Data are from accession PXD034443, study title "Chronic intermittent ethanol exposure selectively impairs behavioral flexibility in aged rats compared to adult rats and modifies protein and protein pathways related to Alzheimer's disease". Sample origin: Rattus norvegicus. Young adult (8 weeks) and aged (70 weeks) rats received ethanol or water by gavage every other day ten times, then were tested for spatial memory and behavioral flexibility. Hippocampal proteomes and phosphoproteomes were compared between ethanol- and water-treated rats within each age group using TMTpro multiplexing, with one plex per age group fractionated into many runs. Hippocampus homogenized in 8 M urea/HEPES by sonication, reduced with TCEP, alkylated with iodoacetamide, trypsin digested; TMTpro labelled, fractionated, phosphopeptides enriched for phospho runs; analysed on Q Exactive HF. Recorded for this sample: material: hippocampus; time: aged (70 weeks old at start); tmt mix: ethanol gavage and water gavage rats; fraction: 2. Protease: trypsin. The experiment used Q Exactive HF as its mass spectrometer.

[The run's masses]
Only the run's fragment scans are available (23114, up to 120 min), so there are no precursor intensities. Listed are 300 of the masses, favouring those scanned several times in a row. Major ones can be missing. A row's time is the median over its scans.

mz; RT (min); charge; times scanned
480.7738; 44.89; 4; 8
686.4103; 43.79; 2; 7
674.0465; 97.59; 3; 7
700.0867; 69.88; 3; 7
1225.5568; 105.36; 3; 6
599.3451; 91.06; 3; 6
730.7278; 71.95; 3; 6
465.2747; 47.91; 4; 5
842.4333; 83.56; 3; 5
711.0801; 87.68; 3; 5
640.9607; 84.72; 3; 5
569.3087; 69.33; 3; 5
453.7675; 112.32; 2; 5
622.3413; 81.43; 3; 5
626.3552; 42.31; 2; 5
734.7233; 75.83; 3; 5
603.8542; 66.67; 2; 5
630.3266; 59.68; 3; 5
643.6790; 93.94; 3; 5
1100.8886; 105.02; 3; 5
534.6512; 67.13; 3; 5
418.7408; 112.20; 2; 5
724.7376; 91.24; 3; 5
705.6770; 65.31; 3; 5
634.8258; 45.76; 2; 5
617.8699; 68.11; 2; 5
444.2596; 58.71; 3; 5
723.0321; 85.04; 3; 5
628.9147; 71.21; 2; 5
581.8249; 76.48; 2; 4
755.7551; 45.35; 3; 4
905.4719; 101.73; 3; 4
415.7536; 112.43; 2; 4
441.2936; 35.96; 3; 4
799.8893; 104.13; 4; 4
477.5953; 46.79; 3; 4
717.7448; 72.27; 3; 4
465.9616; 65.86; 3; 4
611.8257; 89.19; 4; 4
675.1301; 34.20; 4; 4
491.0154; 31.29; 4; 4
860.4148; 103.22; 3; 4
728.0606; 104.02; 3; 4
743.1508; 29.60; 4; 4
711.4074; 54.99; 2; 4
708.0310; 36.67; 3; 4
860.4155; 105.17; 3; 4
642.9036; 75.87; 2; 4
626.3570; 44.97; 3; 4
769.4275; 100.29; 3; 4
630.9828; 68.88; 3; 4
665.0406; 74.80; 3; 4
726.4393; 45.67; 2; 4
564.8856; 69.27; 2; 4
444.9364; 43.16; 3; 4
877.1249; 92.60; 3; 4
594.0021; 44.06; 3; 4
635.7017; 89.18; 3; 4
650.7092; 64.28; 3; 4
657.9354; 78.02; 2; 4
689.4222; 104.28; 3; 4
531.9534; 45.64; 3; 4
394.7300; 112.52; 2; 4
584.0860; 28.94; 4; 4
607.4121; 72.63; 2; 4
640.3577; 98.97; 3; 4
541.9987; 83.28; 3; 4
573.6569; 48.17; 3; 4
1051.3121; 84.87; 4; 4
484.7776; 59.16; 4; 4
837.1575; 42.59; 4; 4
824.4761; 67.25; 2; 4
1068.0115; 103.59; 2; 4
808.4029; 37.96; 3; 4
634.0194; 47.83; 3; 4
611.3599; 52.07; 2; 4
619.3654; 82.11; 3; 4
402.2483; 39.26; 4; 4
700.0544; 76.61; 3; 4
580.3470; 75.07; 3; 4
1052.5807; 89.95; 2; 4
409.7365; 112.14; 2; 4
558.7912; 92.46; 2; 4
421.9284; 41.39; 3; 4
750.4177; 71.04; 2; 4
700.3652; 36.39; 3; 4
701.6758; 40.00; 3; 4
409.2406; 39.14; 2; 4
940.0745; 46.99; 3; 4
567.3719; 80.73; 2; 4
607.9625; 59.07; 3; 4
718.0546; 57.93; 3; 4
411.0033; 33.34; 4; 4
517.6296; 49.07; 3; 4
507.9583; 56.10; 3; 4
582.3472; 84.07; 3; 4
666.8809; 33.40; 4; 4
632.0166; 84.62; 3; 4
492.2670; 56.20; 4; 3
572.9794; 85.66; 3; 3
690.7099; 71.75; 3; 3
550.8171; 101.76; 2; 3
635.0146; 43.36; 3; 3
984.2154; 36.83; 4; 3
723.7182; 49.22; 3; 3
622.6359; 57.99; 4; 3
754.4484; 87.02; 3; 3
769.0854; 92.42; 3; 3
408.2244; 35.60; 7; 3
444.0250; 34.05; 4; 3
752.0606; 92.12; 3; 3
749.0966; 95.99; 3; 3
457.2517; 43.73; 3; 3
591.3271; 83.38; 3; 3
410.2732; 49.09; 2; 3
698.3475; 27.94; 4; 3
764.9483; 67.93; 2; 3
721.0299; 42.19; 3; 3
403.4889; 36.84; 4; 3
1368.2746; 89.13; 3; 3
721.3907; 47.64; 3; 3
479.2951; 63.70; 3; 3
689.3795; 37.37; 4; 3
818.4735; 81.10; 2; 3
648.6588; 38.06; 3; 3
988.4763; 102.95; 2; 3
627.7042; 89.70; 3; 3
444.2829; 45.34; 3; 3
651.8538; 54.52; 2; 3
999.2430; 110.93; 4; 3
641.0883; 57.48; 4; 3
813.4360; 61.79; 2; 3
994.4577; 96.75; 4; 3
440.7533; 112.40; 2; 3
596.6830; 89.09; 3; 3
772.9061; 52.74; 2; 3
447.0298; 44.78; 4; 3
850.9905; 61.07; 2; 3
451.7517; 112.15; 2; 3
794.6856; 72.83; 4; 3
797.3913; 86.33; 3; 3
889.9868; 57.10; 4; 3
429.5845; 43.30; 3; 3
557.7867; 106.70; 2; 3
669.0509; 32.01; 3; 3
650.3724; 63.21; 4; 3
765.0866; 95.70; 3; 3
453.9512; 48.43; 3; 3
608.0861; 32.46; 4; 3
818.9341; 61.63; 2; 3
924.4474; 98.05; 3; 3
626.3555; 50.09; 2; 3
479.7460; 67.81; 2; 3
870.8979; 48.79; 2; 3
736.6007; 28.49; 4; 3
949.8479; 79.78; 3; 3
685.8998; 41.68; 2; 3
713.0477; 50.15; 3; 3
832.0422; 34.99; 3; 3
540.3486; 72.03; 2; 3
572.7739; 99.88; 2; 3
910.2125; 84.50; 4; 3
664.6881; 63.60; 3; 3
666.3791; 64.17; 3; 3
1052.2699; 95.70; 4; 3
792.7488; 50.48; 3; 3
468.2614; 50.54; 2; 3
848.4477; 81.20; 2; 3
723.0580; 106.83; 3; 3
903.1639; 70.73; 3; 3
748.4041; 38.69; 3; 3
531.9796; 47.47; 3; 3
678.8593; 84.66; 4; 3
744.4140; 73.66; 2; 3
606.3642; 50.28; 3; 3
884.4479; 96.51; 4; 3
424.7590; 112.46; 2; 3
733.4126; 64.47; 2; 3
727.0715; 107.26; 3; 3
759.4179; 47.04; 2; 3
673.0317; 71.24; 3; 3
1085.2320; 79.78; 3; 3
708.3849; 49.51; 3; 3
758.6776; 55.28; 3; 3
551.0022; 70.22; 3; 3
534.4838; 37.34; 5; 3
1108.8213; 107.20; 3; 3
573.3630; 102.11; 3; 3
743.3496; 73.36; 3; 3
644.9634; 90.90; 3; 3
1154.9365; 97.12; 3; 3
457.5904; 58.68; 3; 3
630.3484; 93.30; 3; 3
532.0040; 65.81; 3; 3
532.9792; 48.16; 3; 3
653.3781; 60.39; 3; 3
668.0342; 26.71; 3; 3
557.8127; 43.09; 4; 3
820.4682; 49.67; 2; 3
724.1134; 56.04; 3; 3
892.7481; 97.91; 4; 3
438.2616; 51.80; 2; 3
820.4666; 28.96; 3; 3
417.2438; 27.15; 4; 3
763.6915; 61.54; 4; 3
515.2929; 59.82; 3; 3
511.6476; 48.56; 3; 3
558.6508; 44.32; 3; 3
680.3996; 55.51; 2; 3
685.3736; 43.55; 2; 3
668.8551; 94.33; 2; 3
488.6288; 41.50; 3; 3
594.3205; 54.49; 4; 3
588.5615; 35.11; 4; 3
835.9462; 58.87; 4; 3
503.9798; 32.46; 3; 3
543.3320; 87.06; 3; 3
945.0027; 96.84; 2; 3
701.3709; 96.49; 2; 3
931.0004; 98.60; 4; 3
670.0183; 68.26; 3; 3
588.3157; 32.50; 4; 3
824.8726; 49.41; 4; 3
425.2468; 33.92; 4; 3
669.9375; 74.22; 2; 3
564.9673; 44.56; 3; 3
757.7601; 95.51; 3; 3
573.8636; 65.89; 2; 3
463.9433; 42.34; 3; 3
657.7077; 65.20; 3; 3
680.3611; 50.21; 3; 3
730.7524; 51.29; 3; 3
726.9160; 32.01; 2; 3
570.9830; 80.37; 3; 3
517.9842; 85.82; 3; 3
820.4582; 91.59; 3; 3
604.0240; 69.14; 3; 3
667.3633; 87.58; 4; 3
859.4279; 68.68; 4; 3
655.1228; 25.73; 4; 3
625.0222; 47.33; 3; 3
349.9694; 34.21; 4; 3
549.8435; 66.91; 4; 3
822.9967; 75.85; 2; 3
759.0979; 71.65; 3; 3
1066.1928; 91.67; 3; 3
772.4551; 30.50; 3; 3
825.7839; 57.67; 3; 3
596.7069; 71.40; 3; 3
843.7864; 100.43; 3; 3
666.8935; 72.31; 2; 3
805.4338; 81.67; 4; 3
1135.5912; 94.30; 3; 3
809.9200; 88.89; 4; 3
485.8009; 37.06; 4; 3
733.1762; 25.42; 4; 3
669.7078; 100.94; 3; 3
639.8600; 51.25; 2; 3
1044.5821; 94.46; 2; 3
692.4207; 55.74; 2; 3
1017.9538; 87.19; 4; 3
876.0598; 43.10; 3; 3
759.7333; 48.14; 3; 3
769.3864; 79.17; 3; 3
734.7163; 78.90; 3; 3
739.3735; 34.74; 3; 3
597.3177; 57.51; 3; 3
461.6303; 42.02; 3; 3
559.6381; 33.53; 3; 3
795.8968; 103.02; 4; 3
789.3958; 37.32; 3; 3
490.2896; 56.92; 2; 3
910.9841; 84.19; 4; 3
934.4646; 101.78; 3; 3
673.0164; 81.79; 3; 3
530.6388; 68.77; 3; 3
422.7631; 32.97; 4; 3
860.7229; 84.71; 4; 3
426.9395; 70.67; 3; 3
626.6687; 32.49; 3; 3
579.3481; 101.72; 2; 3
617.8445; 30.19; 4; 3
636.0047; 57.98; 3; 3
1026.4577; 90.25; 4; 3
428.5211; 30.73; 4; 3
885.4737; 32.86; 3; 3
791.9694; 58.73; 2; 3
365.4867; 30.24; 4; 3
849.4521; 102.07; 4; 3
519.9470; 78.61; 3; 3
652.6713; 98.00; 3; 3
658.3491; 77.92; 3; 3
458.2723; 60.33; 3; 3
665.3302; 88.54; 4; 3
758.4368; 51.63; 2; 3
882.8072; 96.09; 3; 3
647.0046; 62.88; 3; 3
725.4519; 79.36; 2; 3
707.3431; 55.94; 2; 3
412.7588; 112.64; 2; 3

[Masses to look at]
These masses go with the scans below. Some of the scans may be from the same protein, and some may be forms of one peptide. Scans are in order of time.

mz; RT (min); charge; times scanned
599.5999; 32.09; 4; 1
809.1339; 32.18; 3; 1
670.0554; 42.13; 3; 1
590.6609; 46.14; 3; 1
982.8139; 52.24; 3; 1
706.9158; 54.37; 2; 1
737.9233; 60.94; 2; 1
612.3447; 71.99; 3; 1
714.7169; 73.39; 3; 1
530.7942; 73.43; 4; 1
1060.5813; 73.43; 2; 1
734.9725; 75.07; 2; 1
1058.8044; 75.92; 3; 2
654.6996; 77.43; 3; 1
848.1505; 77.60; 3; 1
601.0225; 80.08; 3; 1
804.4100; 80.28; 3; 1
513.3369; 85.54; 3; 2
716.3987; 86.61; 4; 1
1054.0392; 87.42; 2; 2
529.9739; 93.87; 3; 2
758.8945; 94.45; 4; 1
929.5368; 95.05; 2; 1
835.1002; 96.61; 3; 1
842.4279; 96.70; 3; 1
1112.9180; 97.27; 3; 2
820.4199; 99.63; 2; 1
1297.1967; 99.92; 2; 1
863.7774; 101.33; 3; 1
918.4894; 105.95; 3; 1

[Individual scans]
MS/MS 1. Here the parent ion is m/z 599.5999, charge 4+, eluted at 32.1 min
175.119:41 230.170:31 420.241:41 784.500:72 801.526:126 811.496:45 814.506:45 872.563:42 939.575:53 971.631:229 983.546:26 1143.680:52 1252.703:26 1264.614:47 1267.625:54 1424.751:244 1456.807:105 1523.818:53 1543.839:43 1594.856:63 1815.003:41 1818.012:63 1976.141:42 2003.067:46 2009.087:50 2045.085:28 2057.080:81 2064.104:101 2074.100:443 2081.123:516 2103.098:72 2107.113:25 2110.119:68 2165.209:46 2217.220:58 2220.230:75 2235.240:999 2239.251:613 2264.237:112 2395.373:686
Fragment assignments: 175.119 -> y(1), 420.241 -> b(1), 784.500 -> y(4)-NH3, 801.526 -> y(4), 872.563 -> y(5), 939.575 -> b(3), 971.631 -> y(6), 1143.680 -> y(8), 1252.703 -> b(6), 1424.751 -> b(8), 1456.807 -> y(11), 1523.818 -> b(9), 1543.839 -> y(12), 1594.856 -> b(10), 1976.141 -> y(13), 2395.373 -> precursor
Candidates, best first:
- (+304.21)-DK(+304.21)SPSEGDVAPPK(+304.21)R	99%
Protein: CRACD like (Cracdl, A0A8I6AQQ3)

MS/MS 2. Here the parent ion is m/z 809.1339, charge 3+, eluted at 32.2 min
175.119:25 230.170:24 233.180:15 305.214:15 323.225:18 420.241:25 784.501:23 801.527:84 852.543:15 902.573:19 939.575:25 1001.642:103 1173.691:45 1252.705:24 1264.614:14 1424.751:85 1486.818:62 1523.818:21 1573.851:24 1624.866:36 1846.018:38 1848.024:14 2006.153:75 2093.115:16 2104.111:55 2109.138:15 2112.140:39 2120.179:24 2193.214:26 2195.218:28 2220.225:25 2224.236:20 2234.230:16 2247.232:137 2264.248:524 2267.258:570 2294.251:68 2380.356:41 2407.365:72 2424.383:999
Fragment assignments: 175.119 -> y(1), 305.214 -> cleaved tag, 420.241 -> b(1), 784.501 -> y(4)-NH3, 801.527 -> y(4), 852.543 -> b(2), 902.573 -> y(5), 939.575 -> b(3), 1001.642 -> y(6), 1173.691 -> y(8), 1252.705 -> b(6), 1424.751 -> b(8), 1486.818 -> y(11), 1523.818 -> b(9), 1573.851 -> y(12), 1624.866 -> b(10), 2006.153 -> y(13), 2234.230 -> b(13)-NH3
Candidates, best first:
- (+304.21)-DK(+304.21)SPSEGDVTPPK(+304.21)R	99%
Protein: CRACD like (Cracdl, A0A8I6AQQ3)

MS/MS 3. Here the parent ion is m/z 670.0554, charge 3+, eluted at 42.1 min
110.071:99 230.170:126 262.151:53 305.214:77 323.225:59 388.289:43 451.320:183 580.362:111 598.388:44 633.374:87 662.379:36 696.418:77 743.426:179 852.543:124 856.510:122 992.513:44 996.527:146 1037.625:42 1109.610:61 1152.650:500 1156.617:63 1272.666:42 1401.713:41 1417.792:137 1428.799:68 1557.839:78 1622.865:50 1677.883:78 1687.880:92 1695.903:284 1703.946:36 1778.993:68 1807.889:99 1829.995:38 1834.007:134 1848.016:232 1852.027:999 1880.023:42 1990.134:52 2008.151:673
Fragment assignments: 305.214 -> cleaved tag, 451.320 -> y(1), 580.362 -> y(2), 633.374 -> b(6)++, 743.426 -> y(3), 852.543 -> b(2), 856.510 -> y(4), 1037.625 -> b(4), 1152.650 -> b(5), 1156.617 -> y(7), 1428.799 -> b(7), 1557.839 -> b(8), 2008.151 -> precursor
Candidates, best first:
- (+304.21)-K(+304.21)DANDIYEK(+304.21)	99%
Protein: Chloride intracellular channel protein 6 (Clic6, Q811Q2)

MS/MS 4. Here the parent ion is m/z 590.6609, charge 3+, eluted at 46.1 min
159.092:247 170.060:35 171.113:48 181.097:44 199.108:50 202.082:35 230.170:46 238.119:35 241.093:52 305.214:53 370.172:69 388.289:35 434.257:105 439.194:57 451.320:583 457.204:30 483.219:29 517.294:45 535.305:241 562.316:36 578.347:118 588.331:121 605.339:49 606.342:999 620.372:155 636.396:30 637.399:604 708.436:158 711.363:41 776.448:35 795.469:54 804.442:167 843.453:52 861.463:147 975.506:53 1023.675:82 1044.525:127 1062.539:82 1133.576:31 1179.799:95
Fragment assignments: 159.092 -> W immonium, 171.113 -> int(PT-CO), 181.097 -> int(PT-H2O), 199.108 -> int(PT), 202.082 -> int(NS), 305.214 -> cleaved tag, 370.172 -> int(PTGN), 434.257 -> b(1), 451.320 -> y(1), 457.204 -> int(PTGNS), 517.294 -> b(2)-H2O, 535.305 -> b(2), 578.347 -> a(3), 588.331 -> b(3)-H2O, 606.342 -> b(3), 620.372 -> y(2)-NH3, 637.399 -> y(2), 708.436 -> y(3), 776.448 -> a(5), 795.469 -> y(4), 804.442 -> b(5), 843.453 -> b(6)-H2O, 861.463 -> b(6), 975.506 -> b(7), 1044.525 -> b(8)-H2O, 1062.539 -> b(8), 1133.576 -> b(9)
Candidates, best first:
- (+304.21)-ETAPTGNSAWK(+304.21)	99%
Protein: CRACD like (Cracdl, A0A8I6AQQ3)

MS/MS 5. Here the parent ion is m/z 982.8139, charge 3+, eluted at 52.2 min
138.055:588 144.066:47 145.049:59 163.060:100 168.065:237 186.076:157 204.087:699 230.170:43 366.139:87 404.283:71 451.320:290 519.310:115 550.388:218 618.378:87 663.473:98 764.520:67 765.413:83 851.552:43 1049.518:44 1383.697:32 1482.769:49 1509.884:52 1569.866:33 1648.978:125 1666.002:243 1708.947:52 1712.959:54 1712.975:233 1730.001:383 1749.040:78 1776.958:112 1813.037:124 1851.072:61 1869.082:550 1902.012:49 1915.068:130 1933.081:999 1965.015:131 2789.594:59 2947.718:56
Fragment assignments: 138.055 -> oxonium HexNAc fragment, 144.066 -> oxonium HexNAc fragment, 168.065 -> oxonium HexNAc-2H2O, 186.076 -> oxonium HexNAc-H2O, 204.087 -> oxonium HexNAc, 366.139 -> oxonium HexHexNAc, 404.283 -> b(1), 451.320 -> y(1), 519.310 -> b(2), 550.388 -> y(2), 618.378 -> b(3), 663.473 -> y(3), 764.520 -> y(4), 765.413 -> b(4), 851.552 -> y(5), 1049.518 -> b(7)-H2O, 1730.001 -> Y0, 1933.081 -> Y1
Candidates, best first:
- (+304.21)-VDVM(+15.99)N(+1216.42)STLVK(+304.21)	90%
Protein: Neural cell adhesion molecule L1-like protein (Chl1, M0RC17)

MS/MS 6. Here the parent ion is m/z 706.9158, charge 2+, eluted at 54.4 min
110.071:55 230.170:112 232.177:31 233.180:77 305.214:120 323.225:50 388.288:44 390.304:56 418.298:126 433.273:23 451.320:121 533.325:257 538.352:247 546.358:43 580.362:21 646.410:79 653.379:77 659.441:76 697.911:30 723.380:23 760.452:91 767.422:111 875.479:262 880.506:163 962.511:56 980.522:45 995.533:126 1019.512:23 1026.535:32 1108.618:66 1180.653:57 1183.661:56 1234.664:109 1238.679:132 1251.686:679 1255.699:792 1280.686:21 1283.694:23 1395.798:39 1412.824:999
Fragment assignments: 305.214 -> cleaved tag, 390.304 -> a(1), 418.298 -> b(1), 451.320 -> y(1), 533.325 -> b(2), 538.352 -> y(2), 646.410 -> b(3), 653.379 -> y(3), 697.911 -> precursor-H2O++, 760.452 -> b(4), 767.422 -> y(4), 875.479 -> b(5), 880.506 -> y(5), 962.511 -> b(6), 995.533 -> y(6), 1412.824 -> precursor
Candidates, best first:
- (+304.21)-LDLNDSK(+304.21)	99%
Protein: Rho GTPase-activating protein 12 (Arhgap12, A0A8I6AN18)

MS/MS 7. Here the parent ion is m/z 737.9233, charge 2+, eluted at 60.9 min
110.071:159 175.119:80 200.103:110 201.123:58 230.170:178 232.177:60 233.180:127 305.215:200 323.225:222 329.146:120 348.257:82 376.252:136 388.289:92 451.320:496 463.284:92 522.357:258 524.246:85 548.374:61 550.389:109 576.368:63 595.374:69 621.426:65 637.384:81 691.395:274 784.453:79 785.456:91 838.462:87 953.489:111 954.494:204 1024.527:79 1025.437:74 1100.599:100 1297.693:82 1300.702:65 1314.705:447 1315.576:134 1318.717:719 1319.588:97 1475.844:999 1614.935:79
Fragment assignments: 305.215 -> cleaved tag, 348.257 -> a(1), 376.252 -> b(1), 451.320 -> y(1), 463.284 -> b(2), 522.357 -> y(2), 548.374 -> a(3), 576.368 -> b(3), 637.384 -> y(3), 691.395 -> b(4), 784.453 -> y(4), 838.462 -> b(5), 953.489 -> b(6), 1024.527 -> b(7)
Candidates, best first:
- (+304.21)-ASLDFDAK(+304.21)	99%
Protein: Pleckstrin and Sec7 domain containing 3 (Psd3, A0A8I5Y8H6)

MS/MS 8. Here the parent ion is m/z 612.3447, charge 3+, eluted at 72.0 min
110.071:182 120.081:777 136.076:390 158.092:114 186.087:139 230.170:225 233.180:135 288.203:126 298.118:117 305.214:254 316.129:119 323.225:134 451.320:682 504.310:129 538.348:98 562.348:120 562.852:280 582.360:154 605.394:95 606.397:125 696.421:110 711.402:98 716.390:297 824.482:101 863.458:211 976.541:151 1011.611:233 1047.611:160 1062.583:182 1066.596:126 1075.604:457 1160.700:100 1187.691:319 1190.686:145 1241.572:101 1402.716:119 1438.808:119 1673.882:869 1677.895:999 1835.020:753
Fragment assignments: nothing assigned
Candidates, best first: not identified

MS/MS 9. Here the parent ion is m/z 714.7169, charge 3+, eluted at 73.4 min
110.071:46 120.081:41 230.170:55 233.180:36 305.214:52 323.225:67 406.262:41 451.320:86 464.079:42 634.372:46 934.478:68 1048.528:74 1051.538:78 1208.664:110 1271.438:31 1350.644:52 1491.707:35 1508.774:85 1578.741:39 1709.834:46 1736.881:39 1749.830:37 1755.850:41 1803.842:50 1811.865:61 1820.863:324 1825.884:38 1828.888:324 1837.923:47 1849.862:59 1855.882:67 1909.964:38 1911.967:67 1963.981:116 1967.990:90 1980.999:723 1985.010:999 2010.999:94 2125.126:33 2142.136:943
Fragment assignments: nothing assigned
Candidates, best first: no confident match

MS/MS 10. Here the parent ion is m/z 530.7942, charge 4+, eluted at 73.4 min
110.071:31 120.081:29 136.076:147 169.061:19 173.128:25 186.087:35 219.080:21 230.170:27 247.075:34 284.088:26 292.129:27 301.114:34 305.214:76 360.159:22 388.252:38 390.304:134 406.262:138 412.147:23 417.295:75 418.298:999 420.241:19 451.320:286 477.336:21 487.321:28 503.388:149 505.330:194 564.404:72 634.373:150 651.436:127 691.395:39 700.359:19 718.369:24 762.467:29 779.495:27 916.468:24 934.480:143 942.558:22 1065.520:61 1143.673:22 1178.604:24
Fragment assignments: 136.076 -> Y immonium, 186.087 -> int(GQ), 219.080 -> int(DM-CO), 247.075 -> int(DM), 292.129 -> int(YQ), 301.114 -> int(GQD), 305.214 -> cleaved tag, 360.159 -> int(DML), 406.262 -> b(1), 451.320 -> y(1), 477.336 -> a(2), 487.321 -> b(2)-H2O, 505.330 -> b(2), 564.404 -> y(2), 634.373 -> b(3), 651.436 -> y(3), 691.395 -> b(4), 762.467 -> y(4)-NH3, 779.495 -> y(4), 916.468 -> b(6)-H2O, 934.480 -> b(6), 942.558 -> y(5), 1065.520 -> b(7), 1178.604 -> b(8)
Candidates, best first:
- (+304.21)-TVEGQDMLYQSLK(+304.21)	99%
Protein: AP-1 complex subunit beta-1 (Ap1b1, P52303)

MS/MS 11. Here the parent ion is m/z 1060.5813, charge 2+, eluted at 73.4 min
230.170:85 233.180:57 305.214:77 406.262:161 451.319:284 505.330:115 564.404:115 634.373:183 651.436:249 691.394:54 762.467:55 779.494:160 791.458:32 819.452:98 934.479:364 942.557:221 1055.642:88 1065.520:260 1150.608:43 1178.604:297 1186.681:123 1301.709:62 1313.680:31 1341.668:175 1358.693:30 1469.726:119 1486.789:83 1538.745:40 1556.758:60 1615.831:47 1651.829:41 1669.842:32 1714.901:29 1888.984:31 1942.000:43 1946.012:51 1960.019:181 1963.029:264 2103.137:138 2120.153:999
The same neutral mass as scan 10, at another charge and at about the same time. Shared peaks include scan 10's b(6), b(7), b(8), y(1), y(2), y(3), y(4) and y(5).
Fragment assignments: 305.214 -> cleaved tag, 406.262 -> b(1), 451.319 -> y(1), 505.330 -> b(2), 564.404 -> y(2), 634.373 -> b(3), 651.436 -> y(3), 691.394 -> b(4), 762.467 -> y(4)-NH3, 779.494 -> y(4), 791.458 -> a(5), 819.452 -> b(5), 934.479 -> b(6), 942.557 -> y(5), 1055.642 -> y(6), 1065.520 -> b(7), 1150.608 -> a(8), 1178.604 -> b(8), 1186.681 -> y(7), 1301.709 -> y(8), 1313.680 -> a(9), 1341.668 -> b(9), 1469.726 -> b(10), 1486.789 -> y(10), 1538.745 -> b(11)-H2O, 1556.758 -> b(11), 1615.831 -> y(11), 1651.829 -> b(12)-H2O, 1669.842 -> b(12), 1714.901 -> y(12), 2120.153 -> precursor
Candidates, best first:
- (+304.21)-TVEGQDMLYQSLK(+304.21)	99%
Protein: AP-1 complex subunit beta-1 (Ap1b1, P52303)

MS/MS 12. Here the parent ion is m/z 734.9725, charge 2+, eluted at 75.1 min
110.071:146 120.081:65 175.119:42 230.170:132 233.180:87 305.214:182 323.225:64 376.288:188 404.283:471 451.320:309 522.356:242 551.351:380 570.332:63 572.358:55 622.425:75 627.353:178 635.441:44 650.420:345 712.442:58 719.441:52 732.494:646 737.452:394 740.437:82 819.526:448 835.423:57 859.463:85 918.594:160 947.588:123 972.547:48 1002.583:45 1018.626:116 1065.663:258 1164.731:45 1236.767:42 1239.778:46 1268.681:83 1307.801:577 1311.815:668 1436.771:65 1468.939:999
Fragment assignments: 120.081 -> F immonium, 305.214 -> cleaved tag, 376.288 -> a(1), 404.283 -> b(1), 451.320 -> y(1), 522.356 -> y(2), 551.351 -> b(2), 622.425 -> a(3), 635.441 -> y(3), 650.420 -> b(3), 719.441 -> b(4)-H2O, 732.494 -> y(4), 737.452 -> b(4), 819.526 -> y(5), 918.594 -> y(6), 947.588 -> b(6), 1018.626 -> b(7), 1065.663 -> y(7), 1468.939 -> precursor
Candidates, best first:
- (+304.21)-VFVSPLAK(+304.21)	99%
Protein: Dihydrolipoyllysine-residue acetyltransferase component of pyruvate dehydrogenase complex, mitochondrial (Dlat, P08461)

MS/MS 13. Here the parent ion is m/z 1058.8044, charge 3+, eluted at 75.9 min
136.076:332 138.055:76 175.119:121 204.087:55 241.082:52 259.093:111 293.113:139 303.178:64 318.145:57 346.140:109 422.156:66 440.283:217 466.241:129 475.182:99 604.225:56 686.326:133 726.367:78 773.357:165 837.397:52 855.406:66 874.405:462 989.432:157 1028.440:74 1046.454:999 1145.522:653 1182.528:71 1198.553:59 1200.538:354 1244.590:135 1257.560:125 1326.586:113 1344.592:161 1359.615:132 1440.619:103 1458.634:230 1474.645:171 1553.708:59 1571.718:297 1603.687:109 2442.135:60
Fragment assignments: 136.076 -> Y immonium, 175.119 -> y(1), 241.082 -> int(EE-H2O), 259.093 -> int(EE), 293.113 -> int(YE), 303.178 -> y(2), 422.156 -> int(YEE), 466.241 -> y(3), 686.326 -> y(5), 773.357 -> y(6), 874.405 -> y(7), 989.432 -> y(8), 1028.440 -> y(9)-H2O, 1046.454 -> y(9), 1145.522 -> y(10), 1182.528 -> b(7)-H2O, 1200.538 -> b(7), 1244.590 -> y(11), 1257.560 -> b(8), 1326.586 -> b(9)-H2O, 1344.592 -> b(9), 1359.615 -> y(12), 1440.619 -> b(10)-H2O, 1458.634 -> b(10), 1474.645 -> y(13), 1553.708 -> b(11)-H2O, 1571.718 -> b(11), 1603.687 -> y(14)
Candidates, best first:
- (+304.21)-Q(-17.03)AYEEEYGSNLEDDVVGDTSGYYQR	65%
Protein: Annexin A5 (Anxa5, P14668), if the peptide is right

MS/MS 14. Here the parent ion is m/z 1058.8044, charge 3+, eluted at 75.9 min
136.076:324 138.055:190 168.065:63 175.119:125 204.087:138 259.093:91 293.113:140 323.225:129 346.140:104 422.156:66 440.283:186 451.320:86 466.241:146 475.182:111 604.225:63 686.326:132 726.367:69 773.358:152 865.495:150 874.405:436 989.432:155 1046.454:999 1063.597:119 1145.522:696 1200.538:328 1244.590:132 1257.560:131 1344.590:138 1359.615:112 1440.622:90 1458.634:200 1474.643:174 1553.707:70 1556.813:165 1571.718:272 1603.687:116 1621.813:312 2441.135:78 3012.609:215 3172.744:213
Fragment assignments: 136.076 -> Y immonium, 175.119 -> y(1), 259.093 -> int(EE), 293.113 -> int(YE), 422.156 -> int(YEE), 466.241 -> y(3), 686.326 -> y(5), 773.358 -> y(6), 874.405 -> y(7), 989.432 -> y(8), 1046.454 -> y(9), 1145.522 -> y(10), 1200.538 -> b(7), 1244.590 -> y(11), 1257.560 -> b(8), 1344.590 -> b(9), 1359.615 -> y(12), 1440.622 -> b(10)-H2O, 1458.634 -> b(10), 1474.643 -> y(13), 1553.707 -> b(11)-H2O, 1571.718 -> b(11), 1603.687 -> y(14)
Candidates, best first:
- (+304.21)-Q(-17.03)AYEEEYGSNLEDDVVGDTSGYYQR	60%
- (+304.21)-QAYEEEYGSN(-17.03)LEDDVVGDTSGYYQR	5%
The site of the modification is ambiguous.
Protein: Annexin A5 (Anxa5, P14668), if the peptide is right

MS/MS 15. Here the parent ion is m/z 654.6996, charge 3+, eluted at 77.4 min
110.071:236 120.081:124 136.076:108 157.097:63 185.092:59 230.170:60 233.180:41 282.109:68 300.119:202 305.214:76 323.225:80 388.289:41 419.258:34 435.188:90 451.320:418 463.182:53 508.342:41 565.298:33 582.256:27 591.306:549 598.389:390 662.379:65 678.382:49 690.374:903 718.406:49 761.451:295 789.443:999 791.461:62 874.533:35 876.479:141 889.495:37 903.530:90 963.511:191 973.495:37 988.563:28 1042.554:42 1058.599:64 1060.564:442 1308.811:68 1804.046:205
Fragment assignments: 120.081 -> F immonium, 136.076 -> Y immonium, 157.097 -> int(PS-CO), 185.092 -> int(PS), 282.109 -> int(PSD-H2O), 300.119 -> int(PSD), 305.214 -> cleaved tag, 419.258 -> b(1), 451.320 -> y(1), 463.182 -> int(PSDY), 591.306 -> b(3), 598.389 -> y(2), 662.379 -> a(4), 690.374 -> b(4), 761.451 -> y(3), 789.443 -> b(5), 876.479 -> y(4), 963.511 -> y(5), 1042.554 -> y(6)-H2O, 1060.564 -> y(6)
Candidates, best first:
- (+304.21)-NGDVVIPSDYFK(+304.21)	99%
Protein: Neogenin (Neo1, P97603)

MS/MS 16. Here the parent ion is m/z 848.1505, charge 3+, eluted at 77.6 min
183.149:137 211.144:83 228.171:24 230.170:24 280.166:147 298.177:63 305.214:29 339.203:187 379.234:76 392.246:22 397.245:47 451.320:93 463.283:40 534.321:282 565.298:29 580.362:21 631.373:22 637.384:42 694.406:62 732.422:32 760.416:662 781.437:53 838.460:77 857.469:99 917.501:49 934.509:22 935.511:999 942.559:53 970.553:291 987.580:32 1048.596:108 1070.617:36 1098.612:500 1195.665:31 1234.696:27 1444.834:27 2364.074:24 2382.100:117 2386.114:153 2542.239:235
Fragment assignments: 183.149 -> int(PI-CO), 211.144 -> int(PI), 280.166 -> int(PIS-H2O), 298.177 -> int(PIS), 305.214 -> cleaved tag, 339.203 -> int(PIQ), 392.246 -> b(1), 397.245 -> int(PISV), 451.320 -> y(1), 463.283 -> b(2), 534.321 -> b(3), 565.298 -> int(PEPIQ), 580.362 -> y(2), 631.373 -> b(4), 637.384 -> y(3), 694.406 -> y(4), 732.422 -> a(5), 760.416 -> b(5), 781.437 -> y(5), 838.460 -> y(6), 857.469 -> b(6), 917.501 -> y(7)-H2O, 935.511 -> y(7), 942.559 -> a(7), 970.553 -> b(7), 1048.596 -> y(8), 1070.617 -> a(8), 1098.612 -> b(8), 1195.665 -> b(9), 1234.696 -> y(10), 1444.834 -> y(12)
Candidates, best first:
- (+304.21)-SAAPEPIQPISVIPGSGGEK(+304.21)	99%
Protein: TGF-beta activated kinase 1 (MAP3K7) binding protein 3 (Tab3, A0A8I6ABN5)

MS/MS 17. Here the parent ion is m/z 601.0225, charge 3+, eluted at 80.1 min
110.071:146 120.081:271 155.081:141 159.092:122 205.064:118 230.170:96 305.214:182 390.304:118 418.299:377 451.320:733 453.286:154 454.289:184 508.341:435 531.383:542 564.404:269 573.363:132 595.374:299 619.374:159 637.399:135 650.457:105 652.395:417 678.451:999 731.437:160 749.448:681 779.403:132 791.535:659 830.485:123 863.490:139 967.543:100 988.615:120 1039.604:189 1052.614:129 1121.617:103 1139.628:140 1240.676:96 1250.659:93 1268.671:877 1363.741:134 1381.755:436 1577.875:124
Fragment assignments: 120.081 -> F immonium, 155.081 -> int(GP), 205.064 -> int(M(+15.99)G), 305.214 -> cleaved tag, 390.304 -> a(1), 418.299 -> b(1), 451.320 -> y(1), 508.341 -> y(2), 531.383 -> b(2), 595.374 -> y(3), 650.457 -> a(3), 652.395 -> y(4), 678.451 -> b(3), 731.437 -> y(5)-H2O, 749.448 -> y(5), 791.535 -> b(4), 863.490 -> y(7), 988.615 -> b(7)-CH4SO, 1052.614 -> b(7)
Candidates, best first:
- (+304.21)-IIFLM(+15.99)GGPGSGK(+304.21)	99%
Protein: Adenylate kinase 5 (Ak5, A0A8I6GL77)

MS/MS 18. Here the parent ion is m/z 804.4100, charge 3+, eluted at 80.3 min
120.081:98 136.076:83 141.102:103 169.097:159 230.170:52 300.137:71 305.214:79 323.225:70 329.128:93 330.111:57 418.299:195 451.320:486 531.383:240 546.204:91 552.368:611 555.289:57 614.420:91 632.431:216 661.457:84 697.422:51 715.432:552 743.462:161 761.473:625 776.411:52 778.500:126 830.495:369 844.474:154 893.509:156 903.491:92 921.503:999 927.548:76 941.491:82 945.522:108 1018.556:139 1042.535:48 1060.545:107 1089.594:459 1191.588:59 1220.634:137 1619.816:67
Fragment assignments: 136.076 -> Y immonium, 141.102 -> int(PA-CO), 169.097 -> int(PA), 300.137 -> int(PAM), 305.214 -> cleaved tag, 329.128 -> int(C(+57.02)PA), 418.299 -> b(1), 451.320 -> y(1), 531.383 -> b(2), 546.204 -> int(PAMMD), 552.368 -> y(2), 614.420 -> b(3)-H2O, 632.431 -> b(3), 697.422 -> y(3)-H2O, 715.432 -> y(3), 743.462 -> b(4)-H2O, 761.473 -> b(4), 844.474 -> y(4), 893.509 -> a(5), 903.491 -> b(5)-H2O, 921.503 -> b(5), 945.522 -> y(5), 1018.556 -> b(6), 1042.535 -> y(6)-H2O, 1060.545 -> y(6), 1089.594 -> b(7), 1191.588 -> y(7), 1220.634 -> b(8)
Candidates, best first:
- (+304.21)-LLTEC(+57.02)PAMMDTEYTK(+304.21)	99%
Protein: Exportin-2 (Cse1l, A0ABK0L107)

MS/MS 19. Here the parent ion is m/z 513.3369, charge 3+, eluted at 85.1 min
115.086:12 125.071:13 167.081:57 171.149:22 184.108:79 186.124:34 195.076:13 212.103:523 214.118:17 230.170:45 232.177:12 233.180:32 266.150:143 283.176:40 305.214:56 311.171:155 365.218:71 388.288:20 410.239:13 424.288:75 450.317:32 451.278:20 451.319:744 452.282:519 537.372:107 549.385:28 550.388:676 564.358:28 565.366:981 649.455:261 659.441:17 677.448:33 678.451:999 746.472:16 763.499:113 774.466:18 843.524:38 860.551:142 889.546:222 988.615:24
Fragment assignments: 184.108 -> int(PN-CO), 186.124 -> int(NV-CO), 212.103 -> int(PN), 214.118 -> int(NV), 305.214 -> cleaved tag, 311.171 -> int(PNV), 410.239 -> int(PNVV), 424.288 -> a(1), 451.319 -> y(1), 452.282 -> b(1), 537.372 -> a(2), 550.388 -> y(2), 565.366 -> b(2), 649.455 -> y(3), 678.451 -> b(3), 746.472 -> y(4)-NH3, 763.499 -> y(4), 843.524 -> y(5)-NH3, 860.551 -> y(5), 889.546 -> b(5), 988.615 -> b(6)
Candidates, best first:
- (+304.21)-FIIPNVVK(+304.21)	99%
Protein: L-lactate dehydrogenase A chain (Ldha, P04642)

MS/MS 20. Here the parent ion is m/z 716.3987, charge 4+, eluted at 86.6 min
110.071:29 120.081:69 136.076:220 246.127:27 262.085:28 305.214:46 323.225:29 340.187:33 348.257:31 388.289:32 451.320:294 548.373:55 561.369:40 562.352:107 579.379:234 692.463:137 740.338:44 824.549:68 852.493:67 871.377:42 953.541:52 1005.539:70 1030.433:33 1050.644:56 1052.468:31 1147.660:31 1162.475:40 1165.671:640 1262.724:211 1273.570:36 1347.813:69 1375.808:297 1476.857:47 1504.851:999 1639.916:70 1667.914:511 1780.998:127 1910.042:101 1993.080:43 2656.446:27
Fragment assignments: 136.076 -> Y immonium, 262.085 -> int(TC(+57.02)), 305.214 -> cleaved tag, 340.187 -> int(PIE), 451.320 -> y(1), 561.369 -> y(2)-H2O, 562.352 -> y(2)-NH3, 579.379 -> y(2), 692.463 -> y(3), 824.549 -> b(2), 852.493 -> y(4), 953.541 -> y(5), 1050.644 -> b(4), 1147.660 -> b(5)-H2O, 1165.671 -> b(5), 1262.724 -> b(6), 1347.813 -> a(7), 1375.808 -> b(7), 1476.857 -> a(8), 1504.851 -> b(8), 1639.916 -> a(9), 1667.914 -> b(9), 1780.998 -> b(10), 1910.042 -> b(11), 1993.080 -> b(12)-H2O
Candidates, best first:
- (+304.21)-SK(+304.21)PEDPIEYLETC(+57.02)LQK(+304.21)	99%
Protein: Adenylate kinase 5 (Ak5, A0A8I6GL77)

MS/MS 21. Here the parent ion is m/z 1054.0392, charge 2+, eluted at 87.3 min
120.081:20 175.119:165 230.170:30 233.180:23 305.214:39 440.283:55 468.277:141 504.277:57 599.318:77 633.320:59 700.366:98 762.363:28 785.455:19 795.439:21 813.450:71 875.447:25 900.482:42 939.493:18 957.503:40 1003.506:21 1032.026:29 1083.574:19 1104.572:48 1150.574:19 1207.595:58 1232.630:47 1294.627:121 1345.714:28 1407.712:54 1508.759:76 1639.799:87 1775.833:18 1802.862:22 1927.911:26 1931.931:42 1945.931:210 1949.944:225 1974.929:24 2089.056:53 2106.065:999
Fragment assignments: 120.081 -> F immonium, 175.119 -> y(1), 305.214 -> cleaved tag, 440.283 -> a(1), 468.277 -> b(1), 504.277 -> y(4), 599.318 -> b(2), 633.320 -> y(5), 700.366 -> b(3), 762.363 -> y(6), 785.455 -> a(4), 795.439 -> b(4)-H2O, 813.450 -> b(4), 875.447 -> y(7), 900.482 -> b(5), 939.493 -> b(6)-H2O, 957.503 -> b(6), 1003.506 -> y(8), 1104.572 -> b(7), 1150.574 -> y(9), 1207.595 -> y(10), 1232.630 -> b(8), 1294.627 -> y(11), 1345.714 -> b(9), 1407.712 -> y(12), 1508.759 -> y(13), 1639.799 -> y(14)
Candidates, best first:
- (+304.21)-YMTISGFQIEETIDR	99%
Protein: Annexin A5 (Anxa5, P14668)

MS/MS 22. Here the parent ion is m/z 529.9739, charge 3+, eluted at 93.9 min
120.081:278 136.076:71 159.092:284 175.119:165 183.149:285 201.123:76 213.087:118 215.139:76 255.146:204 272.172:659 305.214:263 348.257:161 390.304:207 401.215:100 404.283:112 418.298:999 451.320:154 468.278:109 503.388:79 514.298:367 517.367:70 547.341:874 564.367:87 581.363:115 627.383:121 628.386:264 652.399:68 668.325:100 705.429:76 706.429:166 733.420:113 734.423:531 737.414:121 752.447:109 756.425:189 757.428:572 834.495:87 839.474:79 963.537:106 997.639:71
Fragment assignments: 159.092 -> W immonium, 175.119 -> y(1), 255.146 -> y(2)-NH3, 272.172 -> y(2), 305.214 -> cleaved tag, 390.304 -> a(1), 401.215 -> y(3), 418.298 -> b(1), 514.298 -> y(4), 547.341 -> b(2), 627.383 -> y(5), 705.429 -> a(3), 733.420 -> b(3), 756.425 -> y(6)
Candidates, best first:
- (+304.21)-LEWVEIIEPR	99%
Protein: Rho GTPase-activating protein 39 (Arhgap39, A6HSD4)

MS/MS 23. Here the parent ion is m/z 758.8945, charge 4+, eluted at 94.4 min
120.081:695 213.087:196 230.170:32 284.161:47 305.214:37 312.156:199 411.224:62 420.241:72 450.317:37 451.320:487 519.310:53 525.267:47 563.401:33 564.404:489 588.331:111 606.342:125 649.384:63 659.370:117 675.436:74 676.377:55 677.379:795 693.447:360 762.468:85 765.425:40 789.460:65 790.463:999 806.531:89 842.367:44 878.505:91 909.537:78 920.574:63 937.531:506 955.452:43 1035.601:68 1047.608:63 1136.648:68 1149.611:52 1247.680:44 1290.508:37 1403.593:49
Fragment assignments: 120.081 -> F immonium, 213.087 -> int(PD), 305.214 -> cleaved tag, 312.156 -> int(PDV), 411.224 -> int(PDVV), 420.241 -> b(1), 451.320 -> y(1), 519.310 -> b(2), 525.267 -> int(PDVVN), 564.404 -> y(2), 588.331 -> b(3)-H2O, 606.342 -> b(3), 649.384 -> a(4), 659.370 -> b(4)-H2O, 675.436 -> y(3)-H2O, 677.379 -> b(4), 693.447 -> y(3), 762.468 -> a(5), 790.463 -> b(5), 806.531 -> y(4), 909.537 -> a(6), 920.574 -> y(5), 937.531 -> b(6), 1035.601 -> y(6), 1136.648 -> y(7), 1149.611 -> b(8), 1247.680 -> y(8)-NH3
Candidates, best first:
- (+304.21)-DVSALFPDVVNC(+57.02)M(+15.99)QTDNLELK(+304.21)	99%
Protein: AP-1 complex subunit beta-1 (Ap1b1, P52303)

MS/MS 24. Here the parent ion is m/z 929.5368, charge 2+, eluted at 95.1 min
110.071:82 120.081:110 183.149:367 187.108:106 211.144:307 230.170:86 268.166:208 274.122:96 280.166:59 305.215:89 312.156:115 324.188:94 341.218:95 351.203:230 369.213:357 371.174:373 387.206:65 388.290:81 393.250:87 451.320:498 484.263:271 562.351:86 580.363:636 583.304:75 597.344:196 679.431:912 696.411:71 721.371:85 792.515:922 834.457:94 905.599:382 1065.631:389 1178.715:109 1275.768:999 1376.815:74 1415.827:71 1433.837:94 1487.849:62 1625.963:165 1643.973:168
Fragment assignments: 183.149 -> int(PL-CO), 187.108 -> a(2), 211.144 -> int(PL), 268.166 -> int(PLG), 274.122 -> int(LC(+57.02)), 305.215 -> cleaved tag, 312.156 -> b(3), 369.213 -> int(PLGT), 371.174 -> int(PLC(+57.02)), 387.206 -> int(LC(+57.02)I), 451.320 -> y(1), 484.263 -> int(PLC(+57.02)I), 562.351 -> y(2)-H2O, 580.363 -> y(2), 583.304 -> b(6), 597.344 -> int(PLC(+57.02)II), 679.431 -> y(3), 696.411 -> int(PLC(+57.02)IIV), 792.515 -> y(4), 905.599 -> y(5), 1065.631 -> y(6), 1178.715 -> y(7), 1275.768 -> y(8), 1376.815 -> y(9), 1415.827 -> y(10)-H2O, 1433.837 -> y(10), 1625.963 -> y(12)-H2O, 1643.973 -> y(12)
Candidates, best first:
- DVPLGTPLC(+57.02)IIVEK(+304.21)	99%
Protein: Dihydrolipoyllysine-residue acetyltransferase component of pyruvate dehydrogenase complex, mitochondrial (Dlat, P08461)

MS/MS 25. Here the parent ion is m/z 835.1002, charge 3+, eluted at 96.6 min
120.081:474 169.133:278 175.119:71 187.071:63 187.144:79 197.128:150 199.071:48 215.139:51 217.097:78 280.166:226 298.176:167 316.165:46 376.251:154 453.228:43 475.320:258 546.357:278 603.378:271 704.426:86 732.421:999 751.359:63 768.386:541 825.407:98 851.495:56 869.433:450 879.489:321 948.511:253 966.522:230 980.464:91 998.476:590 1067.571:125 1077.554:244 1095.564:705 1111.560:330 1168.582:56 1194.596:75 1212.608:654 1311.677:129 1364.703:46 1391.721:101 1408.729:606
Fragment assignments: 120.081 -> F immonium, 169.133 -> int(PV-CO), 175.119 -> y(1), 187.071 -> int(GE), 187.144 -> int(TL-CO), 197.128 -> int(PV), 215.139 -> int(TL), 280.166 -> int(PVT-H2O), 298.176 -> int(PVT), 316.165 -> int(PAF), 376.251 -> b(1), 453.228 -> y(3), 475.320 -> b(2), 546.357 -> b(3), 603.378 -> b(4), 704.426 -> a(5), 732.421 -> b(5), 751.359 -> y(6)-NH3, 768.386 -> y(6), 851.495 -> a(6), 869.433 -> y(7), 879.489 -> b(6), 948.511 -> b(7)-H2O, 966.522 -> b(7), 980.464 -> y(8)-H2O, 998.476 -> y(8), 1067.571 -> a(8), 1077.554 -> b(8)-H2O, 1095.564 -> b(8), 1111.560 -> y(9), 1194.596 -> y(10)-H2O, 1212.608 -> y(10), 1311.677 -> y(11), 1408.729 -> y(12)
Candidates, best first:
- (+304.21)-AVAGEFSEPVTLETPAFMFR	99%
Protein: Fibronectin type III and SPRY domain-containing protein 1 (Fsd1, A0A9K3Y875)

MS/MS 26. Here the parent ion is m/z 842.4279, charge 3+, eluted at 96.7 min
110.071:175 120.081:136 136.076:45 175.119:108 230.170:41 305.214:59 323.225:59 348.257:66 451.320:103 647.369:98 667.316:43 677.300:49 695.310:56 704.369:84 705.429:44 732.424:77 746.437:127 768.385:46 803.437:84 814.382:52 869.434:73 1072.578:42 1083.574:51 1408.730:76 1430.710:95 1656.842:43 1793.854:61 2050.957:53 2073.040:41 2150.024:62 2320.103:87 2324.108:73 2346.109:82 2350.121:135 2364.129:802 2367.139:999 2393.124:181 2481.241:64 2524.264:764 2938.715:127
Fragment assignments: 120.081 -> F immonium, 175.119 -> y(1), 305.214 -> cleaved tag, 348.257 -> a(1), 732.424 -> b(5), 768.385 -> y(6), 869.434 -> y(7), 1408.730 -> y(12), 1656.842 -> b(13), 1793.854 -> y(15), 2050.957 -> y(18), 2073.040 -> b(17), 2150.024 -> y(19)
Candidates, best first:
- (+304.21)-AVAGEFSEPVTLETPAFMFR with a sodium ion in place of a proton (+21.982 Da); the site is not settled	40%
Protein: Fibronectin type III and SPRY domain-containing protein 1 (Fsd1, A0A9K3Y875), if the peptide is right

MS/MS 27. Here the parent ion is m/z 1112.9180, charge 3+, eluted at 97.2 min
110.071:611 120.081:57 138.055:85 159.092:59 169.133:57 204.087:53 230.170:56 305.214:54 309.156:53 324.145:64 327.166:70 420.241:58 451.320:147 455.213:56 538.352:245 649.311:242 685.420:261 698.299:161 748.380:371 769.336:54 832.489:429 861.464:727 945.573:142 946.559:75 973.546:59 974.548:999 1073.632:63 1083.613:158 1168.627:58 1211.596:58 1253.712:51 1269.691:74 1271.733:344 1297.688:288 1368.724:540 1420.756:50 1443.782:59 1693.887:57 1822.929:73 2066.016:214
Fragment assignments: 110.071 -> H immonium, 120.081 -> F immonium, 159.092 -> W immonium, 305.214 -> cleaved tag, 309.156 -> int(PTQ-H2O), 324.145 -> int(HW), 327.166 -> int(PTQ), 420.241 -> b(1), 451.320 -> y(1), 455.213 -> int(PVEE), 538.352 -> y(2), 649.311 -> b(3), 685.420 -> y(3), 748.380 -> b(4), 832.489 -> y(4), 861.464 -> b(5), 945.573 -> y(5), 946.559 -> a(6), 974.548 -> b(6), 1073.632 -> y(6), 1253.712 -> y(8)-H2O, 1269.691 -> a(8), 1271.733 -> y(8), 1297.688 -> b(8), 1368.724 -> b(9), 1443.782 -> y(10), 1693.887 -> b(12), 1822.929 -> b(13), 2066.016 -> b(16)
Candidates, best first:
- (+304.21)-DNDVLLHWAPVEEAGDPTQIFFSK(+304.21)	99%
Protein: TBC1 domain family member 17 (Tbc1d17, A6JAS9)

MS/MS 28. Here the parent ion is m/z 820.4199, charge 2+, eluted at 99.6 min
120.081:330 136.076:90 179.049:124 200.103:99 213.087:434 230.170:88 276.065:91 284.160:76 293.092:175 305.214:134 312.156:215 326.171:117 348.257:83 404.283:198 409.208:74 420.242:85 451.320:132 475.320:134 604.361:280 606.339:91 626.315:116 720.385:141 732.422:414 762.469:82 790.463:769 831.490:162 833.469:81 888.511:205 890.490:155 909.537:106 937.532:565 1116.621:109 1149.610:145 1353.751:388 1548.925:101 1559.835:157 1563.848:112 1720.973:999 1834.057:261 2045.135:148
Compared with scan 23, this peptide measures about 1392.72 Da lighter. The peaks in common include that scan's b(1), b(3), b(5), b(6) and b(8).
Fragment assignments: 120.081 -> F immonium, 179.049 -> y(1), 276.065 -> y(2)-NH3, 293.092 -> y(2), 305.214 -> cleaved tag, 312.156 -> int(PDV), 420.242 -> b(1), 606.339 -> b(3), 762.469 -> a(5), 790.463 -> b(5), 909.537 -> a(6), 937.532 -> b(6), 1149.610 -> b(8)
Candidates, best first:
- (+304.21)-DVSALFPDVVNC(+57.02)	99%
Protein: AP-1 complex subunit beta-1 (Ap1b1, P52303)

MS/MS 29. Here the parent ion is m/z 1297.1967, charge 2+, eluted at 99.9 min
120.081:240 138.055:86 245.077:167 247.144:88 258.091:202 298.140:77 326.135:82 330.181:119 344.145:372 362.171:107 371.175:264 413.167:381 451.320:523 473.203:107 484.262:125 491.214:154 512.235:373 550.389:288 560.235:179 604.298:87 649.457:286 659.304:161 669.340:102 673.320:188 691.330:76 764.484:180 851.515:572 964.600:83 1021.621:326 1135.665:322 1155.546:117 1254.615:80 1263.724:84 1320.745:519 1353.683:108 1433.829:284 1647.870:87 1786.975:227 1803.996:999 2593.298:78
Fragment assignments: 120.081 -> F immonium, 245.077 -> b(2), 247.144 -> int(VF), 258.091 -> int(PC(+57.02)), 326.135 -> b(3)-H2O, 344.145 -> b(3), 362.171 -> int(DVF), 371.175 -> int(PC(+57.02)I), 451.320 -> y(1), 473.203 -> b(4)-H2O, 484.262 -> int(PC(+57.02)IL), 491.214 -> b(4), 550.389 -> y(2), 604.298 -> b(5), 649.457 -> y(3), 669.340 -> int(PC(+57.02)ILGQ), 673.320 -> b(6)-H2O, 691.330 -> b(6), 764.484 -> y(4), 851.515 -> y(5), 964.600 -> y(6), 1021.621 -> y(7), 1135.665 -> y(8), 1263.724 -> y(9), 1320.745 -> y(10), 1433.829 -> y(11), 1786.975 -> y(14)-NH3, 1803.996 -> y(14)
Candidates, best first:
- EDVFLSVPC(+57.02)ILGQNGISDVVK(+304.21)	99%
Protein: L-lactate dehydrogenase A chain (Ldha, P04642)

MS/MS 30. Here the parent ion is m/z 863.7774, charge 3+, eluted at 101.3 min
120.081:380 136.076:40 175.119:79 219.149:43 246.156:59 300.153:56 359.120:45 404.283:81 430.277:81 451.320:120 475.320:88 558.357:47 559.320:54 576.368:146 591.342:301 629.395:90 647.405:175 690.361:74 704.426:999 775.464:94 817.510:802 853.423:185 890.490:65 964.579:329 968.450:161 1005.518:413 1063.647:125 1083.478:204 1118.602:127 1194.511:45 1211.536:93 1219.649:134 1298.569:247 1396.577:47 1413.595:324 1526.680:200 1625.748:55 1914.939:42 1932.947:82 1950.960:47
Fragment assignments: 120.081 -> F immonium, 136.076 -> Y immonium, 175.119 -> y(1), 246.156 -> y(2), 359.120 -> int(QDD), 430.277 -> y(4), 559.320 -> y(5), 591.342 -> b(4), 690.361 -> y(6), 704.426 -> b(5), 817.510 -> b(6), 853.423 -> y(7), 964.579 -> b(7), 968.450 -> y(8), 1063.647 -> b(8), 1083.478 -> y(9), 1194.511 -> y(10)-NH3, 1211.536 -> y(10), 1298.569 -> y(11), 1396.577 -> y(12)-NH3, 1413.595 -> y(12), 1526.680 -> y(13), 1625.748 -> y(14)
Candidates, best first:
- (+304.21)-GTGALIFVIDSQDDYMEALAR	99%
Protein: Ras-related GTP-binding protein (Rragd, A0A9K3Y831)

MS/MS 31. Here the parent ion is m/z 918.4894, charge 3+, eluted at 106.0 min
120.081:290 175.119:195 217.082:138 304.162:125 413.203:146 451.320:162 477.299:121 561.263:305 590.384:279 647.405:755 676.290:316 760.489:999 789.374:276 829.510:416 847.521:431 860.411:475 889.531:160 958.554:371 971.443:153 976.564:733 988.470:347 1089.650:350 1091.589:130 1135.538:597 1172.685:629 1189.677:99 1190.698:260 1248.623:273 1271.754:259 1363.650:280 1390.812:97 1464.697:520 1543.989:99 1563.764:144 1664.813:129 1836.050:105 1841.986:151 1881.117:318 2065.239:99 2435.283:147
Fragment assignments: 120.081 -> F immonium, 175.119 -> y(1), 217.082 -> int(SE), 304.162 -> y(2), 477.299 -> b(2), 561.263 -> y(4), 590.384 -> b(3), 647.405 -> b(4), 676.290 -> y(5), 760.489 -> b(5), 789.374 -> y(6), 829.510 -> b(6)-H2O, 847.521 -> b(6), 860.411 -> y(7), 958.554 -> b(7)-H2O, 971.443 -> y(8)-NH3, 976.564 -> b(7), 988.470 -> y(8), 1089.650 -> b(8), 1135.538 -> y(9), 1172.685 -> b(9)-H2O, 1190.698 -> b(9), 1248.623 -> y(10), 1271.754 -> b(10)-H2O, 1363.650 -> y(11), 1390.812 -> b(11), 1464.697 -> y(12), 1563.764 -> y(13), 1664.813 -> y(14)
Candidates, best first:
- (+304.21)-TALGISELTVTDLFQAIDQEER	99%
Protein: Lysophosphatidylcholine acyltransferase 1 (Lpcat1, Q1HAQ0)

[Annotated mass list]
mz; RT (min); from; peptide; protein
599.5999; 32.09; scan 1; (+304.21)-DK(+304.21)SPSEGDVAPPK(+304.21)R; Cracdl
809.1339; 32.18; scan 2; (+304.21)-DK(+304.21)SPSEGDVTPPK(+304.21)R; Cracdl
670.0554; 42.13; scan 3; (+304.21)-K(+304.21)DANDIYEK(+304.21); Clic6
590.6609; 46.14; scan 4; (+304.21)-ETAPTGNSAWK(+304.21); Cracdl
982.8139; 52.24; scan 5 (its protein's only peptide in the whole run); (+304.21)-VDVM(+15.99)N(+1216.42)STLVK(+304.21); Chl1 (rests on one peptide)
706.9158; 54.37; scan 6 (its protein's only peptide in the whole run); (+304.21)-LDLNDSK(+304.21); Arhgap12 (rests on one peptide)
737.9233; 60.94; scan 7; (+304.21)-ASLDFDAK(+304.21); Psd3
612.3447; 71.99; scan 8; unknown; -
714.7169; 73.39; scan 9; unknown; -
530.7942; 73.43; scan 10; (+304.21)-TVEGQDMLYQSLK(+304.21); Ap1b1
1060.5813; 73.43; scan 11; (+304.21)-TVEGQDMLYQSLK(+304.21); Ap1b1
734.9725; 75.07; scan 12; (+304.21)-VFVSPLAK(+304.21); Dlat
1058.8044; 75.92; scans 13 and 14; (+304.21)-Q(-17.03)AYEEEYGSNLEDDVVGDTSGYYQR (uncertain); Anxa5, if the peptide is right
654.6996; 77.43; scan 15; (+304.21)-NGDVVIPSDYFK(+304.21); Neo1
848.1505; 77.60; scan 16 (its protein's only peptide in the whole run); (+304.21)-SAAPEPIQPISVIPGSGGEK(+304.21); Tab3 (rests on one peptide)
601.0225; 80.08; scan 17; (+304.21)-IIFLM(+15.99)GGPGSGK(+304.21); Ak5
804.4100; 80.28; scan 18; (+304.21)-LLTEC(+57.02)PAMMDTEYTK(+304.21); Cse1l
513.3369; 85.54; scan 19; (+304.21)-FIIPNVVK(+304.21); Ldha
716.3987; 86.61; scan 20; (+304.21)-SK(+304.21)PEDPIEYLETC(+57.02)LQK(+304.21); Ak5
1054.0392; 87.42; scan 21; (+304.21)-YMTISGFQIEETIDR; Anxa5
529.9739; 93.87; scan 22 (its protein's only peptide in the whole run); (+304.21)-LEWVEIIEPR; Arhgap39 (rests on one peptide)
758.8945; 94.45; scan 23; (+304.21)-DVSALFPDVVNC(+57.02)M(+15.99)QTDNLELK(+304.21); Ap1b1
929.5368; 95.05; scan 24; DVPLGTPLC(+57.02)IIVEK(+304.21); Dlat
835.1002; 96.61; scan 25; (+304.21)-AVAGEFSEPVTLETPAFMFR; Fsd1
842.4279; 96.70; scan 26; (+304.21)-AVAGEFSEPVTLETPAFMFR and a sodium ion in place of a proton (+21.982 Da), position not fixed by the fragments (only a guess); Fsd1, if the peptide is right
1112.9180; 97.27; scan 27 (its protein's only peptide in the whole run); (+304.21)-DNDVLLHWAPVEEAGDPTQIFFSK(+304.21); Tbc1d17 (rests on one peptide)
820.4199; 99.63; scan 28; (+304.21)-DVSALFPDVVNC(+57.02); Ap1b1
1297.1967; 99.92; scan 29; EDVFLSVPC(+57.02)ILGQNGISDVVK(+304.21); Ldha
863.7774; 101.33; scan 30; (+304.21)-GTGALIFVIDSQDDYMEALAR; Rragd
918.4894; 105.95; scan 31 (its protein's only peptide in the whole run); (+304.21)-TALGISELTVTDLFQAIDQEER; Lpcat1 (rests on one peptide)

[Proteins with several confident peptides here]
- Scans 1, 2 and 4: 3 peptides of CRACD like (Cracdl, A0A8I6AQQ3). These scans cover residues 72-82, 511-524 and 574-587 of its 1160 residues.
- Scans 10, 11, 23 and 28: 3 peptides of AP-1 complex subunit beta-1 (Ap1b1, P52303). These scans cover residues 46-66 and 892-904 of its 949 residues.
- Scans 12 and 24: 2 peptides of Dihydrolipoyllysine-residue acetyltransferase component of pyruvate dehydrogenase complex, mitochondrial (Dlat, P08461). These scans cover residues 273-286 and 341-348 of its 632 residues.
- Scans 17 and 20: 2 peptides of Adenylate kinase 5 (Ak5, A0A8I6GL77). These scans cover residues 85-100 and 434-445 of its 618 residues.
- Scans 19 and 29: 2 peptides of L-lactate dehydrogenase A chain (Ldha, P04642). These scans cover residues 119-126 and 285-305 of its 332 residues.